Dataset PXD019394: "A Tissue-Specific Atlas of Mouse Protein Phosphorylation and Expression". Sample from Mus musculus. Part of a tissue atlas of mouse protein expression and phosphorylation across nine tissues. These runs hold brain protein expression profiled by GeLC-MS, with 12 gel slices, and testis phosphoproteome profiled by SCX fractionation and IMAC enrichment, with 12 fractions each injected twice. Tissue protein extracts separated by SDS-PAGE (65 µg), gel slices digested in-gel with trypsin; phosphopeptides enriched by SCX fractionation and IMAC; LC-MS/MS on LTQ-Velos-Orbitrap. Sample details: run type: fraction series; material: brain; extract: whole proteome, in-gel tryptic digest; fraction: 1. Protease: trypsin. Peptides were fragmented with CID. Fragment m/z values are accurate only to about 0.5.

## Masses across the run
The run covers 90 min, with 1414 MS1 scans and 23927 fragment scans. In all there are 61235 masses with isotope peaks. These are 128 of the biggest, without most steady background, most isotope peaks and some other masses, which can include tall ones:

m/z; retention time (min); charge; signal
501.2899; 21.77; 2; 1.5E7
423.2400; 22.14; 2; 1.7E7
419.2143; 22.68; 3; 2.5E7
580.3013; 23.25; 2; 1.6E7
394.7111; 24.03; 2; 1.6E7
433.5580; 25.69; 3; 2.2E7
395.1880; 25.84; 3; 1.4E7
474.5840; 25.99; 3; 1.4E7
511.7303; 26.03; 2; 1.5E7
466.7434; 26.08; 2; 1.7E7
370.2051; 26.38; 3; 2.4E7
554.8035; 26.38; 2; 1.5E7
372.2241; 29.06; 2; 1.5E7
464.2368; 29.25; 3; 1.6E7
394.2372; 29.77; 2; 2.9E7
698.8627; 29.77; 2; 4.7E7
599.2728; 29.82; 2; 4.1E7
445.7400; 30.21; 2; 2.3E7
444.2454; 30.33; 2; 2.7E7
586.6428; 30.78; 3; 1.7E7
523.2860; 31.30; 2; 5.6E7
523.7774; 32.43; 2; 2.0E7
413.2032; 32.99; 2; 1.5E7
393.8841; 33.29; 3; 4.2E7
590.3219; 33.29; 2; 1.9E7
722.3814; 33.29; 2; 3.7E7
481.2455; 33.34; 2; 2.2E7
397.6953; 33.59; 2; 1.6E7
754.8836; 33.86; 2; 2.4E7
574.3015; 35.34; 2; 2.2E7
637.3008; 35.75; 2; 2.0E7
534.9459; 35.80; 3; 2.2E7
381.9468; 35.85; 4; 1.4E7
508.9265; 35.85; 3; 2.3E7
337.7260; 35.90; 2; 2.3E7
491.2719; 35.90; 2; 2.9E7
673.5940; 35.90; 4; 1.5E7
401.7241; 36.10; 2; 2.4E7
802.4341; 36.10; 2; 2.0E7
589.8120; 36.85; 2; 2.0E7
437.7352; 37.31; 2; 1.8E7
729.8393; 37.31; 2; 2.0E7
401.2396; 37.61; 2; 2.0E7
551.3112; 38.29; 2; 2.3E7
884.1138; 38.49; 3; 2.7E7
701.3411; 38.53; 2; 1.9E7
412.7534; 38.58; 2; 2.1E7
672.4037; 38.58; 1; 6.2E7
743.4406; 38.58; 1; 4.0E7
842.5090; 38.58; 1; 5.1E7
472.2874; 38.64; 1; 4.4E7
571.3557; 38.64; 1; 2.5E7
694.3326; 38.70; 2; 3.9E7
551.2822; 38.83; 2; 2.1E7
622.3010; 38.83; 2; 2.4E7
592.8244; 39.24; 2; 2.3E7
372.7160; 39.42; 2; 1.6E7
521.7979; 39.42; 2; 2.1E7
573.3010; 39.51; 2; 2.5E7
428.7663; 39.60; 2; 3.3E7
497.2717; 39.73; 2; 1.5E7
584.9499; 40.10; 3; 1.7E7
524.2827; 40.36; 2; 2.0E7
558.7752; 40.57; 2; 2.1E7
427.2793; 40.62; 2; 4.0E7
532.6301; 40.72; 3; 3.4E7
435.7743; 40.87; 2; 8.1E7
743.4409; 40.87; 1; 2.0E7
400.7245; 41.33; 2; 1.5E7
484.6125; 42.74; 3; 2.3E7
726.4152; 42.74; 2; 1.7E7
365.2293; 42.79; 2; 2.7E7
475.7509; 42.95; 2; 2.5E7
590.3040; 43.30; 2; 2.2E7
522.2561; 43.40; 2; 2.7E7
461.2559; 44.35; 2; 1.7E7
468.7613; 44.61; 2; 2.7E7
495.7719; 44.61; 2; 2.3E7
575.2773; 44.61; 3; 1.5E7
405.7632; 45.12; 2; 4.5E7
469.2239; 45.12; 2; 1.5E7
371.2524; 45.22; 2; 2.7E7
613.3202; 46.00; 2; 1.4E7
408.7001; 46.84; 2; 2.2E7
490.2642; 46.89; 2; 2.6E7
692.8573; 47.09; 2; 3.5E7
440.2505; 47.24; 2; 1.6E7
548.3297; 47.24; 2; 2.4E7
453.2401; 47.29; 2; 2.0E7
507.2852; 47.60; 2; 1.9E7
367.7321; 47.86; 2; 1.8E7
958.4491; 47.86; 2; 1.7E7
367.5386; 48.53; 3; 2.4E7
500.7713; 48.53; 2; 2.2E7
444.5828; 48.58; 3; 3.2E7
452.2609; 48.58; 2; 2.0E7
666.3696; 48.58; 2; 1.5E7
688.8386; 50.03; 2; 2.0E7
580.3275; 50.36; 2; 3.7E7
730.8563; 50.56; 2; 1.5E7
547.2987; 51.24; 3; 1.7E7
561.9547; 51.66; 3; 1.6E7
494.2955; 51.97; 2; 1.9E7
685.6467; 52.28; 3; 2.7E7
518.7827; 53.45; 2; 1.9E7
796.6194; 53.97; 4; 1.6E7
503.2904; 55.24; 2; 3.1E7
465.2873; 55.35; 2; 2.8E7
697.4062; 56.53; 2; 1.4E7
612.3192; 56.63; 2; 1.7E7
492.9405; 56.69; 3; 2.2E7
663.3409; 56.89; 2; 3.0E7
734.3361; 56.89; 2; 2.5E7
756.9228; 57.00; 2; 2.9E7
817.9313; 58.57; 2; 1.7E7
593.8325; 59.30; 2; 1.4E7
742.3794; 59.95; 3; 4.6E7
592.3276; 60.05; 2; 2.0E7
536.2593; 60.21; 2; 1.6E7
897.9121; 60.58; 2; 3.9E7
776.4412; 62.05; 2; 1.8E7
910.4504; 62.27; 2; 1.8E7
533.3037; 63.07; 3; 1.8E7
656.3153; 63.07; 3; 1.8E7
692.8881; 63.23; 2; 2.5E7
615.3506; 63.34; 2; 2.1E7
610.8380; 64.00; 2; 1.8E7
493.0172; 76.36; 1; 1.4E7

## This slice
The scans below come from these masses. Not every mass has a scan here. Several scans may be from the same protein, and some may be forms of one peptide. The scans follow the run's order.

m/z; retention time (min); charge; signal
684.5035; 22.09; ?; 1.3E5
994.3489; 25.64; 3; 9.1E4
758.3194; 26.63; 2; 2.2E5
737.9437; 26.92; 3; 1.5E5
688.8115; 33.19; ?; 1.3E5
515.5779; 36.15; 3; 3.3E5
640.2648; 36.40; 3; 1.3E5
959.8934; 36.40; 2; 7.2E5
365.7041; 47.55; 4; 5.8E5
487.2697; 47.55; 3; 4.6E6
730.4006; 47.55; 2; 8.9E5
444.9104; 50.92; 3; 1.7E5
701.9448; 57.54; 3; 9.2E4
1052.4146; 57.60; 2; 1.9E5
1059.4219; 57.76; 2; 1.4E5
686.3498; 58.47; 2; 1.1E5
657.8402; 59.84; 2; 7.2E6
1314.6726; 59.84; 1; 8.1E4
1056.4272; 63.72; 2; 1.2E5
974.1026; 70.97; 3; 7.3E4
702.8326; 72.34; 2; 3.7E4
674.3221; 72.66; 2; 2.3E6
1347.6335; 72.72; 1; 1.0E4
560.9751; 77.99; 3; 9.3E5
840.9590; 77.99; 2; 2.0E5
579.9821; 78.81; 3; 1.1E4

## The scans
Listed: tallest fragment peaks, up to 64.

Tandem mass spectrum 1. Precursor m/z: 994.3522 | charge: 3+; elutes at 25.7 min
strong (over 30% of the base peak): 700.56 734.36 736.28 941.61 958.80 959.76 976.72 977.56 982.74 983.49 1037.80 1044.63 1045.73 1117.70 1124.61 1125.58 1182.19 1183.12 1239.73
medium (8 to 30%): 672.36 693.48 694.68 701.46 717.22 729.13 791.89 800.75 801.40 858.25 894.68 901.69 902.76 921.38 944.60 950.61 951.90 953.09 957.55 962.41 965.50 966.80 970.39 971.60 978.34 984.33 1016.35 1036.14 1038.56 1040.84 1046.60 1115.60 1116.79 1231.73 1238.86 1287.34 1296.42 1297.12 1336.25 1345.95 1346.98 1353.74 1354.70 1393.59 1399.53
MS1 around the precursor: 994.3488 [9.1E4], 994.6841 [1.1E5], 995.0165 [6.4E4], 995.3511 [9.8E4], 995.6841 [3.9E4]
Ion assignments:
y12+	1399.53
y12++	700.56
y13++ +A	736.28
y14++ +E	800.75
y15++ +D	858.25
y16++ +S	901.69
y18++ +DN	1016.35
y19++ +G	1044.63
y20++ +C(cam)	1124.61
y21++ +D	1182.19
y24++ +NDN	1353.74
b6+	734.36
b6-NH3+	717.22
y17++ or y8+	958.80
Call: C(cam)DNDNDC(cam)GDNSDEAGC(cam)SHSC(pam)SSTQFK
Conf.: 60%
Lower-ranked matches: something unlisted [40%]
Protein: Prolow-density lipoprotein receptor-related protein 1 (Lrp1, Q91ZX7), if the peptide is right

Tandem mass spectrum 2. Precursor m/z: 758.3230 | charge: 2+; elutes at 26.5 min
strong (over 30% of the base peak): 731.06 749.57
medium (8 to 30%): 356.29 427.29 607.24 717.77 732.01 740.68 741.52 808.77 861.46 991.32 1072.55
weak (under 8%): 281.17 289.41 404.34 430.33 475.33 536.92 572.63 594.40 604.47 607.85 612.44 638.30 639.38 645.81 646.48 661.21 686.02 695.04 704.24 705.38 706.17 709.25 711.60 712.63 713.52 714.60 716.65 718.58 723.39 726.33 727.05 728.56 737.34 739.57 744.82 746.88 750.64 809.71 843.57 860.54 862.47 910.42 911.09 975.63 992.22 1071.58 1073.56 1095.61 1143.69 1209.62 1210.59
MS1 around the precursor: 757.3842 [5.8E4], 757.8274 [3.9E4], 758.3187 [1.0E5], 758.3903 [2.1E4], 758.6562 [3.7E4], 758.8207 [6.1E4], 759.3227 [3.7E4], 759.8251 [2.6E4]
Ion assignments:
y3+ +GGR	289.41
y4+ +N(deam)	404.34
y5+ +A	475.33
y6+ +E	604.47
y8+ +PC(cam)	861.46
y10+ +PN	1072.55
y10++	536.92
b3-NH3+	356.29
b4-NH3+	427.29
b6-NH3+	638.30
b10-NH3+	1095.61
b11-H2O+	1209.62
precursor-H2O++	749.57
b6-NH3+ iso1	639.38
y8+ iso1	862.47
y10+ iso1	1073.56
Call: QPM(ox)APNPC(cam)EAN(deam)GGR
Conf.: 98%
Lower-ranked matches: nothing close
Protein: Prolow-density lipoprotein receptor-related protein 1 (Lrp1, Q91ZX7)

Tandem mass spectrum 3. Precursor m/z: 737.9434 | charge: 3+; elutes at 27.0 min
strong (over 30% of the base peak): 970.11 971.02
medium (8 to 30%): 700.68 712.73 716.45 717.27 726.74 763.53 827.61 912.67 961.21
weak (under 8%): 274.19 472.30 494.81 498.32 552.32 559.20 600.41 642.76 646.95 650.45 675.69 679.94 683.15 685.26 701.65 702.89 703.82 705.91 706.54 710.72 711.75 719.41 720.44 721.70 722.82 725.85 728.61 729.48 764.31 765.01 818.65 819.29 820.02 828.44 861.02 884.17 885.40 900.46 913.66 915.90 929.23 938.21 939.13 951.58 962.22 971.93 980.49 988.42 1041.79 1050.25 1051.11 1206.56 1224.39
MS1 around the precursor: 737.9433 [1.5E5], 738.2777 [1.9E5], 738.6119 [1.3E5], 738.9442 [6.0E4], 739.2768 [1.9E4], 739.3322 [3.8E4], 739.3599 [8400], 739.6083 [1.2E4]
Ion assignments:
y3+ +HC(cam)R	472.30
y5+ +GA	600.41
y6+ +E	729.48
y9+ +GSD	988.42
y9++	494.81
y12++ +C(cam)M(ox)D	705.91
y13++ +D	763.53
y14++ +Q	827.61
y15++ +I	884.17
y16++ +G	912.67
y17++ +N(deam)	970.11
y18+++ +C(cam)	700.68
b2+ +LC(cam)	274.19
b5+ +N(deam)GI	559.20
b10+	1224.39
y17-H2O++ or y17-NH3++	961.21
Call: LC(cam)N(deam)GIQDC(cam)M(ox)DGSDEGAHC(cam)R
Conf.: 85%
Lower-ranked matches: something unlisted [15%]
Protein: Prolow-density lipoprotein receptor-related protein 1 (Lrp1, Q91ZX7)

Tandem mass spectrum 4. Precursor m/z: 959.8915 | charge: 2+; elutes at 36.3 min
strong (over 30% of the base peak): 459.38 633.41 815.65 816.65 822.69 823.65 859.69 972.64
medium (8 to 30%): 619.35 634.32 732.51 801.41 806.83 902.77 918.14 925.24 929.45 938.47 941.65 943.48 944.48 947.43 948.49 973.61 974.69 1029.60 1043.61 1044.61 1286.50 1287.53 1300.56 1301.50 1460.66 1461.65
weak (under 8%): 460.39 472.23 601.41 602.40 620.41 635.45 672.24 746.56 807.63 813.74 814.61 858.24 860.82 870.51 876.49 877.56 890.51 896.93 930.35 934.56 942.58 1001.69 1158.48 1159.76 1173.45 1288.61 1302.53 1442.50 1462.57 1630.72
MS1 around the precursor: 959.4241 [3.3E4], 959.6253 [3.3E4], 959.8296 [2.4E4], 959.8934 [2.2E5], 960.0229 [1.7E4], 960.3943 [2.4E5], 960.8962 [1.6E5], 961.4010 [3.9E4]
Ion assignments:
y4+	459.38
y5+ +C(pam)	633.41
y6+ +I	746.56
y8+ +PE	972.64
y9+ +A	1043.61
y15++	822.69
y16++ +C(cam)	902.77
b8+	876.49
b9+ +A	947.43
b11+ +PE	1173.45
b12+ +I	1286.50
b13+ +C(pam)	1460.66
b8-H2O+	858.24
b9-H2O+	929.45
b13-H2O+	1442.50
y5+ iso1	634.32
b9-H2O+ iso1	930.35
b9+ iso1	948.49
y8+ iso1	973.61
y9+ iso1	1044.61
b12+ iso1	1287.53
b13+ iso1	1461.65
Call: DC(cam)PDGSDEAPEIC(pam)PQSK
Conf.: 90%
Lower-ranked matches: nothing close
Protein: Prolow-density lipoprotein receptor-related protein 1 (Lrp1, Q91ZX7)

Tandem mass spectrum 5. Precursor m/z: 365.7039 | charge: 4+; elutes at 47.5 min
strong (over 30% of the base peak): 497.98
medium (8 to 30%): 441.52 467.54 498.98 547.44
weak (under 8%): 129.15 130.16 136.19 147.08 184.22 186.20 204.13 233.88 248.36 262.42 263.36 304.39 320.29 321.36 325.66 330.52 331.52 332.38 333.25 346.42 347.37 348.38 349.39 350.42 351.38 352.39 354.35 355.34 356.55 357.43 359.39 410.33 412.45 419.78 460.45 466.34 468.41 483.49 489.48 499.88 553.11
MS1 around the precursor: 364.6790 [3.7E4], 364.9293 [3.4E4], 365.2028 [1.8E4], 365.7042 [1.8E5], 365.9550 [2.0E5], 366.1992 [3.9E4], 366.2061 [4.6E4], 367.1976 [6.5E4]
Ion assignments:
y1+ +K	147.08
y2+ +G	204.13
y3++ +Y	184.22
y4+ +V	466.34
b7++	441.52
b8++ +L	497.98
b9++ +V	547.44
y1-NH3+	130.16
Call: KPEHELFLVYGK
Conf.: 99%
Lower-ranked matches: nothing close
Protein: Prolow-density lipoprotein receptor-related protein 1 (Lrp1, Q91ZX7)

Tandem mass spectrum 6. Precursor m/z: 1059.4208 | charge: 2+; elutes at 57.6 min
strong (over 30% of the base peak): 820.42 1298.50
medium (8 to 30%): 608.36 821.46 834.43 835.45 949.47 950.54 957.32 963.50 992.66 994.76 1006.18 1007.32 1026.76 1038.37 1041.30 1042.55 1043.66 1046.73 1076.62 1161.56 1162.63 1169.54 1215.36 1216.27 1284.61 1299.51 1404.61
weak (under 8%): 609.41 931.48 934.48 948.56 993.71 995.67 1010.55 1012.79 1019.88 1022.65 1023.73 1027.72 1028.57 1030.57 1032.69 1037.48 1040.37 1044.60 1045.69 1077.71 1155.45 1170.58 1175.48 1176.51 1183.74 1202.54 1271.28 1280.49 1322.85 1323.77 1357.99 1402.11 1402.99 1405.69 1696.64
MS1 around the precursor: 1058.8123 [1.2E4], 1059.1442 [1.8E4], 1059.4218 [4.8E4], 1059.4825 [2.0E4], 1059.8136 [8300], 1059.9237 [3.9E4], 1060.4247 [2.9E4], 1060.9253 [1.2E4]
Ion assignments:
y5+	608.36
y7+ +PD	820.42
y8+ +E	949.47
y10+ +VL	1161.56
y12+ +GW	1404.61
b7+	957.32
b9+ +VL	1169.54
b10+ +E	1298.50
y8-H2O+	931.48
y16-H2O++	963.50
b8-H2O+	1038.37
b10-H2O+	1280.49
y5+ iso1	609.41
y7+ iso1	821.46
y8+ iso1	950.54
y10+ iso1	1162.63
b9+ iso1	1170.58
b10+ iso1	1299.51
y12+ iso1	1405.69
Call: C(pam)SC(cam)YEGWVLEPDGESC(cam)R
Conf.: 35%
Lower-ranked matches: something unlisted [65%]
Protein: Prolow-density lipoprotein receptor-related protein 1 (Lrp1, Q91ZX7), if the peptide is right

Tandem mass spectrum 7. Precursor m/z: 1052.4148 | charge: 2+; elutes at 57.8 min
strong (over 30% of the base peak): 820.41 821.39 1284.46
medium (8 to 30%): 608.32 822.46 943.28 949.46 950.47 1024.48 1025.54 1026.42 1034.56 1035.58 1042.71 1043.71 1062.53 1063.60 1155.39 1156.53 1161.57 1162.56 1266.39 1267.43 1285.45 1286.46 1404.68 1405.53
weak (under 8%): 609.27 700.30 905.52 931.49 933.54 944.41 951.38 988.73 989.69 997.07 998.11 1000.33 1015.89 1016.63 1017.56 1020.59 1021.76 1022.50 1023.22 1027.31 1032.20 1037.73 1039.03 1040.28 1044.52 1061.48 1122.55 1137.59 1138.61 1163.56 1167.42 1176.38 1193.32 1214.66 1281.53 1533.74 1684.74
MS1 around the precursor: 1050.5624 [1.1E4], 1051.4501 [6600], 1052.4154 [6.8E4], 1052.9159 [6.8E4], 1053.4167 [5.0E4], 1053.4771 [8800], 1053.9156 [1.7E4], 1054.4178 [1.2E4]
Ion assignments:
y5+	608.32
y7+ +PD	820.41
y8+ +E	949.46
y9+ +L	1062.53
y10+ +V	1161.57
y12+ +GW	1404.68
y13+ +E	1533.74
b5+	700.30
b7+ +GW	943.28
b9+ +VL	1155.39
b10+ +E	1284.46
y8-H2O+	931.49
b8-H2O+	1024.48
b9-H2O+	1137.59
precursor-H2O++	1043.71
y5+ iso1	609.27
y7+ iso1	821.39
b7+ iso1	944.41
y8+ iso1	950.47
b8-H2O+ iso1	1025.54
y9+ iso1	1063.60
b9+ iso1	1156.53
y10+ iso1	1162.56
b10+ iso1	1285.45
y12+ iso1	1405.53
Call: C(cam)SC(cam)YEGWVLEPDGESC(cam)R
Conf.: 90%
Lower-ranked matches: nothing close
Protein: Prolow-density lipoprotein receptor-related protein 1 (Lrp1, Q91ZX7)

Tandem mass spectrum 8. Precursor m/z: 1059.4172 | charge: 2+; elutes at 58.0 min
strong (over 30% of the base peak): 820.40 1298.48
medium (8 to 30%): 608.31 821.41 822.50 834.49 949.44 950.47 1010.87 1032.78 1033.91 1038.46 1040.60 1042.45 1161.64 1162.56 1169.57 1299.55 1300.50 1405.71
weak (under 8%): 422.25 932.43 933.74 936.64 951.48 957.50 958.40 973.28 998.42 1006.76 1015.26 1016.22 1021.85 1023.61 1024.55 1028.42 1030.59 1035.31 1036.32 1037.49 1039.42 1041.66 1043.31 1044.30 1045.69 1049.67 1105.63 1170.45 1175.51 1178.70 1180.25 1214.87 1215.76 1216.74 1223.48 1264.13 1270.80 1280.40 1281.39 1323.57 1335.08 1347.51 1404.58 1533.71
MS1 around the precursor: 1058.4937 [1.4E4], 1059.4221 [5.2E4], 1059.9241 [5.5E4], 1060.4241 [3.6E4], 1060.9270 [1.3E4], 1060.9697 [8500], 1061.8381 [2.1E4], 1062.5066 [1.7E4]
Compared with scan 7, the neutral mass is about 14.00 Da heavier. Recurring here: that scan's y5+, y7+, y8+, y10+, y12+ and y13+. Moved by the same mass: that scan's b7+ to 957.50, b9+ to 1169.57, b10+ to 1298.48.
Ion assignments:
y5+	608.31
y7+ +PD	820.40
y8+ +E	949.44
y10+ +VL	1161.64
y12+ +GW	1404.58
y13+ +E	1533.71
b7+	957.50
b9+ +VL	1169.57
b10+ +E	1298.48
y8-NH3+	932.43
b8-H2O+	1038.46
a8+	1028.42
y7+ iso1	821.41
y8+ iso1	950.47
b7+ iso1	958.40
b8-H2O+ iso1	1039.42
y10+ iso1	1162.56
b9+ iso1	1170.45
b10+ iso1	1299.55
Call: C(pam)SC(cam)YEGWVLEPDGESC(cam)R
Conf.: 70%
Lower-ranked matches: something unlisted [30%]
Protein: Prolow-density lipoprotein receptor-related protein 1 (Lrp1, Q91ZX7), if the peptide is right

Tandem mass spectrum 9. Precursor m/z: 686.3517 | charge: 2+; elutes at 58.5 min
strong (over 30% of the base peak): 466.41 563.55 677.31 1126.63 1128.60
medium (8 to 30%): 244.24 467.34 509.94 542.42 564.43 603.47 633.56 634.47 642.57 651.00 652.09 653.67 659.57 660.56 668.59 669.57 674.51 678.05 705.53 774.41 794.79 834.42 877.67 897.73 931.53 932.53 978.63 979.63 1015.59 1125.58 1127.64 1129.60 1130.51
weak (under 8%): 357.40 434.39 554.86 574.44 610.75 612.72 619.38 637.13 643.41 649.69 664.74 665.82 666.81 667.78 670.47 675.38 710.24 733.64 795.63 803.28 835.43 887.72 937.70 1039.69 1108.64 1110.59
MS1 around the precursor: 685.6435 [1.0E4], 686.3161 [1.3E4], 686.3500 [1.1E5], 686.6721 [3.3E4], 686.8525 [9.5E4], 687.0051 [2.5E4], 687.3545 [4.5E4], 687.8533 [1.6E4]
Ion assignments:
y2+ +PK	244.24
y3+ +I	357.40
y5+ +GQ	542.42
y6+ +Y	705.53
y8+ +TD(cam)	978.63
y9+ +F	1125.58
y9++	563.55
b8+	1015.59
b9+ +I	1128.60
y9-NH3+	1108.64
b9-H2O+	1110.59
precursor-H2O++	677.31
y8+ iso1	979.63
b9+ iso1	1129.60
Call: VFFTD(cam)YGQIPK
Conf.: 90%
Lower-ranked matches: nothing close
Protein: Prolow-density lipoprotein receptor-related protein 1 (Lrp1, Q91ZX7)

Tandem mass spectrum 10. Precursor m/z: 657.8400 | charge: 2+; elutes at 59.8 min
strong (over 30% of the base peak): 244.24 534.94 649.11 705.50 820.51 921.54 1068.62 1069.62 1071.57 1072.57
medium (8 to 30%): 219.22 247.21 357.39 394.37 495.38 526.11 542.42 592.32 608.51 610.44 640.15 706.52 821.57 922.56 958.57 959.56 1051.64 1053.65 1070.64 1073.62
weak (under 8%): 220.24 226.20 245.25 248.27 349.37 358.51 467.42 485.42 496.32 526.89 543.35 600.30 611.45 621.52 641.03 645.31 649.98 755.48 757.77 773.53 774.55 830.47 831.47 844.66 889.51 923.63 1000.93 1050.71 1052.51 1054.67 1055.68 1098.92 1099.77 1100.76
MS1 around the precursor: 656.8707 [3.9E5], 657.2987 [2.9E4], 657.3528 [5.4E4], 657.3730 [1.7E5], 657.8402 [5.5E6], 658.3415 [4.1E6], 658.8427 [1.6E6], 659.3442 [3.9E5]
Relative to scan 9, the neutral mass is about 57.02 Da lighter. Shared peaks include scan 9's y2+, y3+, y5+ and y6+. Moved by the same mass, divided by the ion's charge: that scan's b8+ to 958.57, b9+ to 1071.57, y8+ to 921.54, y9+ to 1068.62, y9++ to 534.94.
Ion assignments:
y2+ +PK	244.24
y3+ +I	357.39
y4+ +Q	485.42
y5+ +G	542.42
y6+ +Y	705.50
y7+ +D	820.51
y8+ +T	921.54
y9+ +F	1068.62
y9++	534.94
y10++ +F	608.51
b2+ +VF	247.21
b3+ +F	394.37
b4+ +T	495.38
b5+ +D	610.44
b6+ +Y	773.53
b7+ +G	830.47
b8+ +Q	958.57
b9+ +I	1071.57
y2-H2O+	226.20
y9-NH3+	1051.64
b5-H2O+	592.32
b6-H2O+	755.48
b9-H2O+	1053.65
a2+	219.22
precursor-H2O++	649.11
y3+ iso1	358.51
b4+ iso1	496.32
y5+ iso1	543.35
b5+ iso1	611.45
b6+ iso1	774.55
y7+ iso1	821.57
y8+ iso1	922.56
b8+ iso1	959.56
y9-NH3+ iso1	1052.51
y9+ iso1	1069.62
b9+ iso1	1072.57
Call: VFFTDYGQIPK
Conf.: 99%
Lower-ranked matches: nothing close
Protein: Prolow-density lipoprotein receptor-related protein 1 (Lrp1, Q91ZX7)

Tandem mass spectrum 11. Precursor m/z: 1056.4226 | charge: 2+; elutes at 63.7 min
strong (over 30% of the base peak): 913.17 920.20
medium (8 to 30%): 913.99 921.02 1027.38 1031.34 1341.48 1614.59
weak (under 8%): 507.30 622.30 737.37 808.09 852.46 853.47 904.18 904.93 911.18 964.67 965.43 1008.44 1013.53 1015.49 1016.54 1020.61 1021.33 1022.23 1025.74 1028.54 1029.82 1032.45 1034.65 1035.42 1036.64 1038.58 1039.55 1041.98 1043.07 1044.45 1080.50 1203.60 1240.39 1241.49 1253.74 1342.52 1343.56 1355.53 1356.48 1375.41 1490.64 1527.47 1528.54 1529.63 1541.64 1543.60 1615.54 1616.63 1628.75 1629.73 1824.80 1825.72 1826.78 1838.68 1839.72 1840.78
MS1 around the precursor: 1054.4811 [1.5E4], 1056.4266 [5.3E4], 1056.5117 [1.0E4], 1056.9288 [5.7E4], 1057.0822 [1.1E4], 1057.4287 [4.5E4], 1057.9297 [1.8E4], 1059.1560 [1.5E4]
Ion assignments:
y4+	507.30
y5+ +D	622.30
y6+ +D	737.37
y7+ +D	852.46
y8+ +L	965.43
y9+ +D	1080.50
y10+ +C(cam)	1240.39
y11+ +T	1341.48
y12+ +W	1527.47
y13+ +S	1614.59
y13++	808.09
y15+ +PI	1824.80
y15++	913.17
b12+	1490.64
y7+ iso1	853.47
y10+ iso1	1241.49
y11+ iso1	1342.52
y12+ iso1	1528.54
y13+ iso1	1615.54
y15+ iso1	1825.72
Call: C(pam)IPISWTC(cam)DLDDDC(cam)GDR
Conf.: 75%
Lower-ranked matches: something unlisted [25%]
Protein: Prolow-density lipoprotein receptor-related protein 1 (Lrp1, Q91ZX7), if the peptide is right

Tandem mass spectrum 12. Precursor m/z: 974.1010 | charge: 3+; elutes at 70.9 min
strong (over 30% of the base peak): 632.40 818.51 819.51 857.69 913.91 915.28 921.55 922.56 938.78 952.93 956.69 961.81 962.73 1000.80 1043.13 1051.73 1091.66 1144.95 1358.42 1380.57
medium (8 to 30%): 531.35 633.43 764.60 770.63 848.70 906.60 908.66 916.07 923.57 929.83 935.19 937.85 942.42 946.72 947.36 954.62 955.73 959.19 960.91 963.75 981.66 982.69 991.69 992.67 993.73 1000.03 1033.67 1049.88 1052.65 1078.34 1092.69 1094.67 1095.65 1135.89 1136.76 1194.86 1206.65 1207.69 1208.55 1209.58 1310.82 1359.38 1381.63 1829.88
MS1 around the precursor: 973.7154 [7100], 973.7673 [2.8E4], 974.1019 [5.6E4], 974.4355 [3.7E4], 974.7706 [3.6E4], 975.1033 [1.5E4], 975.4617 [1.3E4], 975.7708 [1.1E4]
Ion assignments:
y5+	531.35
y6+ +T	632.40
y7+ +W	818.51
y8+ +Y	981.66
y9+ +L	1094.67
y14++	857.69
y15+ +D	1829.88
y15++	915.28
y17++ +AV	1000.80
y18++ +V	1049.88
b9+	921.55
b10+ +A	992.67
b11+ +V	1091.66
b12+ +D	1206.65
b14++ +WM(ox)	770.63
b17++ +GDN(deam)	913.91
b20++ +LYW	1144.95
b23++ +TDD	1310.82
y15-H2O++	906.60
y17-H2O++	991.69
b19-H2O++	1043.13
y6+ iso1	633.43
y7+ iso1	819.51
b9+ iso1	922.56
y8+ iso1	982.69
b11+ iso1	1092.69
y9+ iso1	1095.65
b12+ iso1	1207.69
Call: DGIHNVEGVAVDWM(ox)GDN(deam)LYWTDDGPK
Conf.: 65%
Lower-ranked matches: DGIHNVEGVAVDWM(ox)GDNLYWTDDGPK via the M+1 peak [20%]; something unlisted [15%]
Protein: Prolow-density lipoprotein receptor-related protein 1 (Lrp1, Q91ZX7)

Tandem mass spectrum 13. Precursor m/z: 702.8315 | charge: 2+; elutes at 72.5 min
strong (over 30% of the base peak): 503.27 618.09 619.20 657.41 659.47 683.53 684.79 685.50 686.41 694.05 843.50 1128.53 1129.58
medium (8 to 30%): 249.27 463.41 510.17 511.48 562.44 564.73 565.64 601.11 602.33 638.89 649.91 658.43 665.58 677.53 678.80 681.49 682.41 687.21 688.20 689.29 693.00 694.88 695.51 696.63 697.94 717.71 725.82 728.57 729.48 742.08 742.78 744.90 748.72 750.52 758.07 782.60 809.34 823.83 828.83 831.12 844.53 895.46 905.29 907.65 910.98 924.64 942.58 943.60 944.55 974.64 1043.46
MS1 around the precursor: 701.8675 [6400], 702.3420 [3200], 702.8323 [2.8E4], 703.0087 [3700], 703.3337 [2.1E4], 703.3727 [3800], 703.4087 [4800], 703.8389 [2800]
Ion assignments:
y4+	657.41
y5+ +A	728.57
y6+ +D	843.50
y7+ +V	942.58
y8+ +W	1128.53
b3+ +LYW	463.41
b4+ +V	562.44
b5+ +D	677.53
b7+ +AF	895.46
b5-H2O+	659.47
a2+	249.27
precursor-H2O++	694.05
y6+ iso1	844.53
y7+ iso1	943.60
Call: LYWVDAFYD(cam)R
Conf.: 70%
Lower-ranked matches: something unlisted [30%]
Protein: Prolow-density lipoprotein receptor-related protein 1 (Lrp1, Q91ZX7), if the peptide is right

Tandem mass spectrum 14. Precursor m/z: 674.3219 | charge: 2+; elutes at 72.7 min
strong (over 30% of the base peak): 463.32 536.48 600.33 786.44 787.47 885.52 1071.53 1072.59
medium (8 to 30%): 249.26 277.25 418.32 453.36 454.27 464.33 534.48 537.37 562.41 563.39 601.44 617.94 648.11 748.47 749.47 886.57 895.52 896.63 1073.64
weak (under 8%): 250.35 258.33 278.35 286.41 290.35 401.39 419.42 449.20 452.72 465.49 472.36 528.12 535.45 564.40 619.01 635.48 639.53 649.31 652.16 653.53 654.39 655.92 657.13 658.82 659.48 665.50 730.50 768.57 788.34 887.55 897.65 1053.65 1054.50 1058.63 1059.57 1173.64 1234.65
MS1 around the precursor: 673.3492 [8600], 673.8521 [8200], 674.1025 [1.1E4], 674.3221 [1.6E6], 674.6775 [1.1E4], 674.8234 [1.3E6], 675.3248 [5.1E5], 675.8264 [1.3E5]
Ion assignments:
y2+ +DR	290.35
y3+ +Y	453.36
y4+ +F	600.33
y6+ +DA	786.44
y7+ +V	885.52
y8+ +W	1071.53
y8++	536.48
y9+ +Y	1234.65
y9++	617.94
b2+ +LY	277.25
b3+ +W	463.32
b4+ +V	562.41
b6+ +DA	748.47
b7+ +F	895.52
b8+ +Y	1058.63
b9+ +D	1173.64
y5-H2O+	653.53
y6-H2O+	768.57
y8-H2O+	1053.65
b5-H2O+	659.48
b6-H2O+	730.50
a2+	249.26
a4+	534.48
precursor-H2O++	665.50
y3+ iso1	454.27
b3+ iso1	464.33
b4+ iso1	563.39
y4+ iso1	601.44
b6+ iso1	749.47
y6+ iso1	787.47
y7+ iso1	886.57
b7+ iso1	896.63
b8+ iso1	1059.57
y8+ iso1	1072.59
Call: LYWVDAFYDR
Conf.: 99%
Lower-ranked matches: nothing close
Protein: Prolow-density lipoprotein receptor-related protein 1 (Lrp1, Q91ZX7)

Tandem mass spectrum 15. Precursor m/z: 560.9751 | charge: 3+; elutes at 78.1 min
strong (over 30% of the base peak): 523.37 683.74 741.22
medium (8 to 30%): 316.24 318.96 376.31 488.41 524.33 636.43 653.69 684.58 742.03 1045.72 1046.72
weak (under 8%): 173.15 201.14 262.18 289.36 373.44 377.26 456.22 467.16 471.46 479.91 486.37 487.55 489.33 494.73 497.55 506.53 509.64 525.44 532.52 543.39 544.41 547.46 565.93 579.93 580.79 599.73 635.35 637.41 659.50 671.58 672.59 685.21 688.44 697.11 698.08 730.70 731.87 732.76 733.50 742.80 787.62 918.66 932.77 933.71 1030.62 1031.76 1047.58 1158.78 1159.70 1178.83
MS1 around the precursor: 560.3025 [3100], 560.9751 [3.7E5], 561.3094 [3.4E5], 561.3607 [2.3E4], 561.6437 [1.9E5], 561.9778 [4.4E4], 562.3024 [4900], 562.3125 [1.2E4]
Ion assignments:
y3+ +SNR	376.31
y4+ +F	523.37
y4++	262.18
y5+ +I	636.43
y5++	318.96
y8++ +PFI	497.55
y11++ +PFK	683.74
y12++ +D	741.22
b2+ +SL	201.14
b3+ +D	316.24
b6+ +PFK	688.44
b9+ +PFI	1045.72
b10+ +I	1158.78
b10++	579.93
b11++ +F	653.69
b12++ +S	697.11
a2+	173.15
y8-H2O++ or y12-H2O+++	488.41
y3+ iso1	377.26
y4+ iso1	524.33
y5+ iso1	637.41
b9+ iso1	1046.72
b10+ iso1	1159.70
Call: SLDPFKPFIIFSNR
Conf.: 99%
Lower-ranked matches: nothing close
Protein: Prolow-density lipoprotein receptor-related protein 1 (Lrp1, Q91ZX7)

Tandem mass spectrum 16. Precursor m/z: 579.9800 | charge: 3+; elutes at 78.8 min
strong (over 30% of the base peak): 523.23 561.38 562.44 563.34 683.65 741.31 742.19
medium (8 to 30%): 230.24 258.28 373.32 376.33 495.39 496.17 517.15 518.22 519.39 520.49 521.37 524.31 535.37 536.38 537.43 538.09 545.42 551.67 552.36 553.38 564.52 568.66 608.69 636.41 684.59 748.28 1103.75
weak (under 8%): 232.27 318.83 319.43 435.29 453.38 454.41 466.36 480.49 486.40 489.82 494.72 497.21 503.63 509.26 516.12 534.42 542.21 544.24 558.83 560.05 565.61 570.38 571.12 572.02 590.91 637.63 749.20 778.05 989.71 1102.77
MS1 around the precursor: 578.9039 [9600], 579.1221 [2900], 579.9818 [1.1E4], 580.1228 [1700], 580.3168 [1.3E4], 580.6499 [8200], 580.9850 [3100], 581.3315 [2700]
Compared with scan 15, the neutral mass is about 57.01 Da heavier. The peaks in common include that scan's y3+, y4+, y5+, y5++, y11++ and y12++. Shifted by that mass, divided by the ion's charge: scan 15's b2+ to 258.28, b9+ to 1102.77, b10++ to 608.69.
Ion assignments:
y3+ +SNR	376.33
y4+ +F	523.23
y5+ +I	636.41
y5++	318.83
y9++	561.38
y11++ +PF	683.65
y12++ +D	741.31
b2+ +(cam)-SL	258.28
b8+	989.71
b8++	495.39
b9+ +I	1102.77
b10++ +I	608.69
y9-H2O+	1103.75
a2+	230.24
b3+ or b6++	373.32
y4+ iso1	524.31
Call: (cam)-SLDPFKPFIIFSNR
Conf.: 50%
Lower-ranked matches: SLD(cam)PFKPFIIFSNR [5%]; something unlisted [45%]
Protein: Prolow-density lipoprotein receptor-related protein 1 (Lrp1, Q91ZX7), if the peptide is right

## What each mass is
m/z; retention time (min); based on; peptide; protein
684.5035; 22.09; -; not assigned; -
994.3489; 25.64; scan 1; C(cam)DNDNDC(cam)GDNSDEAGC(cam)SHSC(pam)SSTQFK (uncertain); Lrp1, if the peptide is right
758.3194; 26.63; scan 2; QPM(ox)APNPC(cam)EAN(deam)GGR; Lrp1
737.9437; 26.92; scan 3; LC(cam)N(deam)GIQDC(cam)M(ox)DGSDEGAHC(cam)R; Lrp1
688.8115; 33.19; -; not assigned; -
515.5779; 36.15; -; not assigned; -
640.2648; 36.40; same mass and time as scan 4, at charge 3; DC(cam)PDGSDEAPEIC(pam)PQSK; Lrp1
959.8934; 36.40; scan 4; DC(cam)PDGSDEAPEIC(pam)PQSK; Lrp1
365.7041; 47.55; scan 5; KPEHELFLVYGK; Lrp1
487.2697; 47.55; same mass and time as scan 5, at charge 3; KPEHELFLVYGK; Lrp1
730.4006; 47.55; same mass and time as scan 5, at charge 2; KPEHELFLVYGK; Lrp1
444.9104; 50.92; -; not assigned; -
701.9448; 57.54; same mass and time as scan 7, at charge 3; C(cam)SC(cam)YEGWVLEPDGESC(cam)R; Lrp1
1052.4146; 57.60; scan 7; C(cam)SC(cam)YEGWVLEPDGESC(cam)R; Lrp1
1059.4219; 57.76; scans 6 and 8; C(pam)SC(cam)YEGWVLEPDGESC(cam)R (uncertain); Lrp1, if the peptide is right
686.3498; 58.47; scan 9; VFFTD(cam)YGQIPK; Lrp1
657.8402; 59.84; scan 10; VFFTDYGQIPK; Lrp1
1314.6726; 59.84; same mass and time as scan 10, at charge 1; VFFTDYGQIPK; Lrp1
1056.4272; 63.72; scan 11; C(pam)IPISWTC(cam)DLDDDC(cam)GDR (uncertain); Lrp1, if the peptide is right
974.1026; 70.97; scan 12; DGIHNVEGVAVDWM(ox)GDN(deam)LYWTDDGPK (uncertain); Lrp1
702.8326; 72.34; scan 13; LYWVDAFYD(cam)R (uncertain); Lrp1, if the peptide is right
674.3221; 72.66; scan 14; LYWVDAFYDR; Lrp1
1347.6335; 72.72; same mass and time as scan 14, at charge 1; LYWVDAFYDR; Lrp1
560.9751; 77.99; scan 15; SLDPFKPFIIFSNR; Lrp1
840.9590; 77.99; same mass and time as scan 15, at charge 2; SLDPFKPFIIFSNR; Lrp1
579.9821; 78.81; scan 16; (cam)-SLDPFKPFIIFSNR (uncertain); Lrp1, if the peptide is right

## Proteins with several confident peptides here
- Scans 2, 3, 4, 5, 7, 9, 10, 12, 14 and 15: 9 peptides of Prolow-density lipoprotein receptor-related protein 1 (Lrp1, Q91ZX7). These scans cover residues 53-69, 92-110, 338-348, 522-533, 600-625, 714-723, 1247-1277 and 1534-1547 of its 4545 residues. Scans 1, 6, 8, 11, 13 and 16 may belong here too.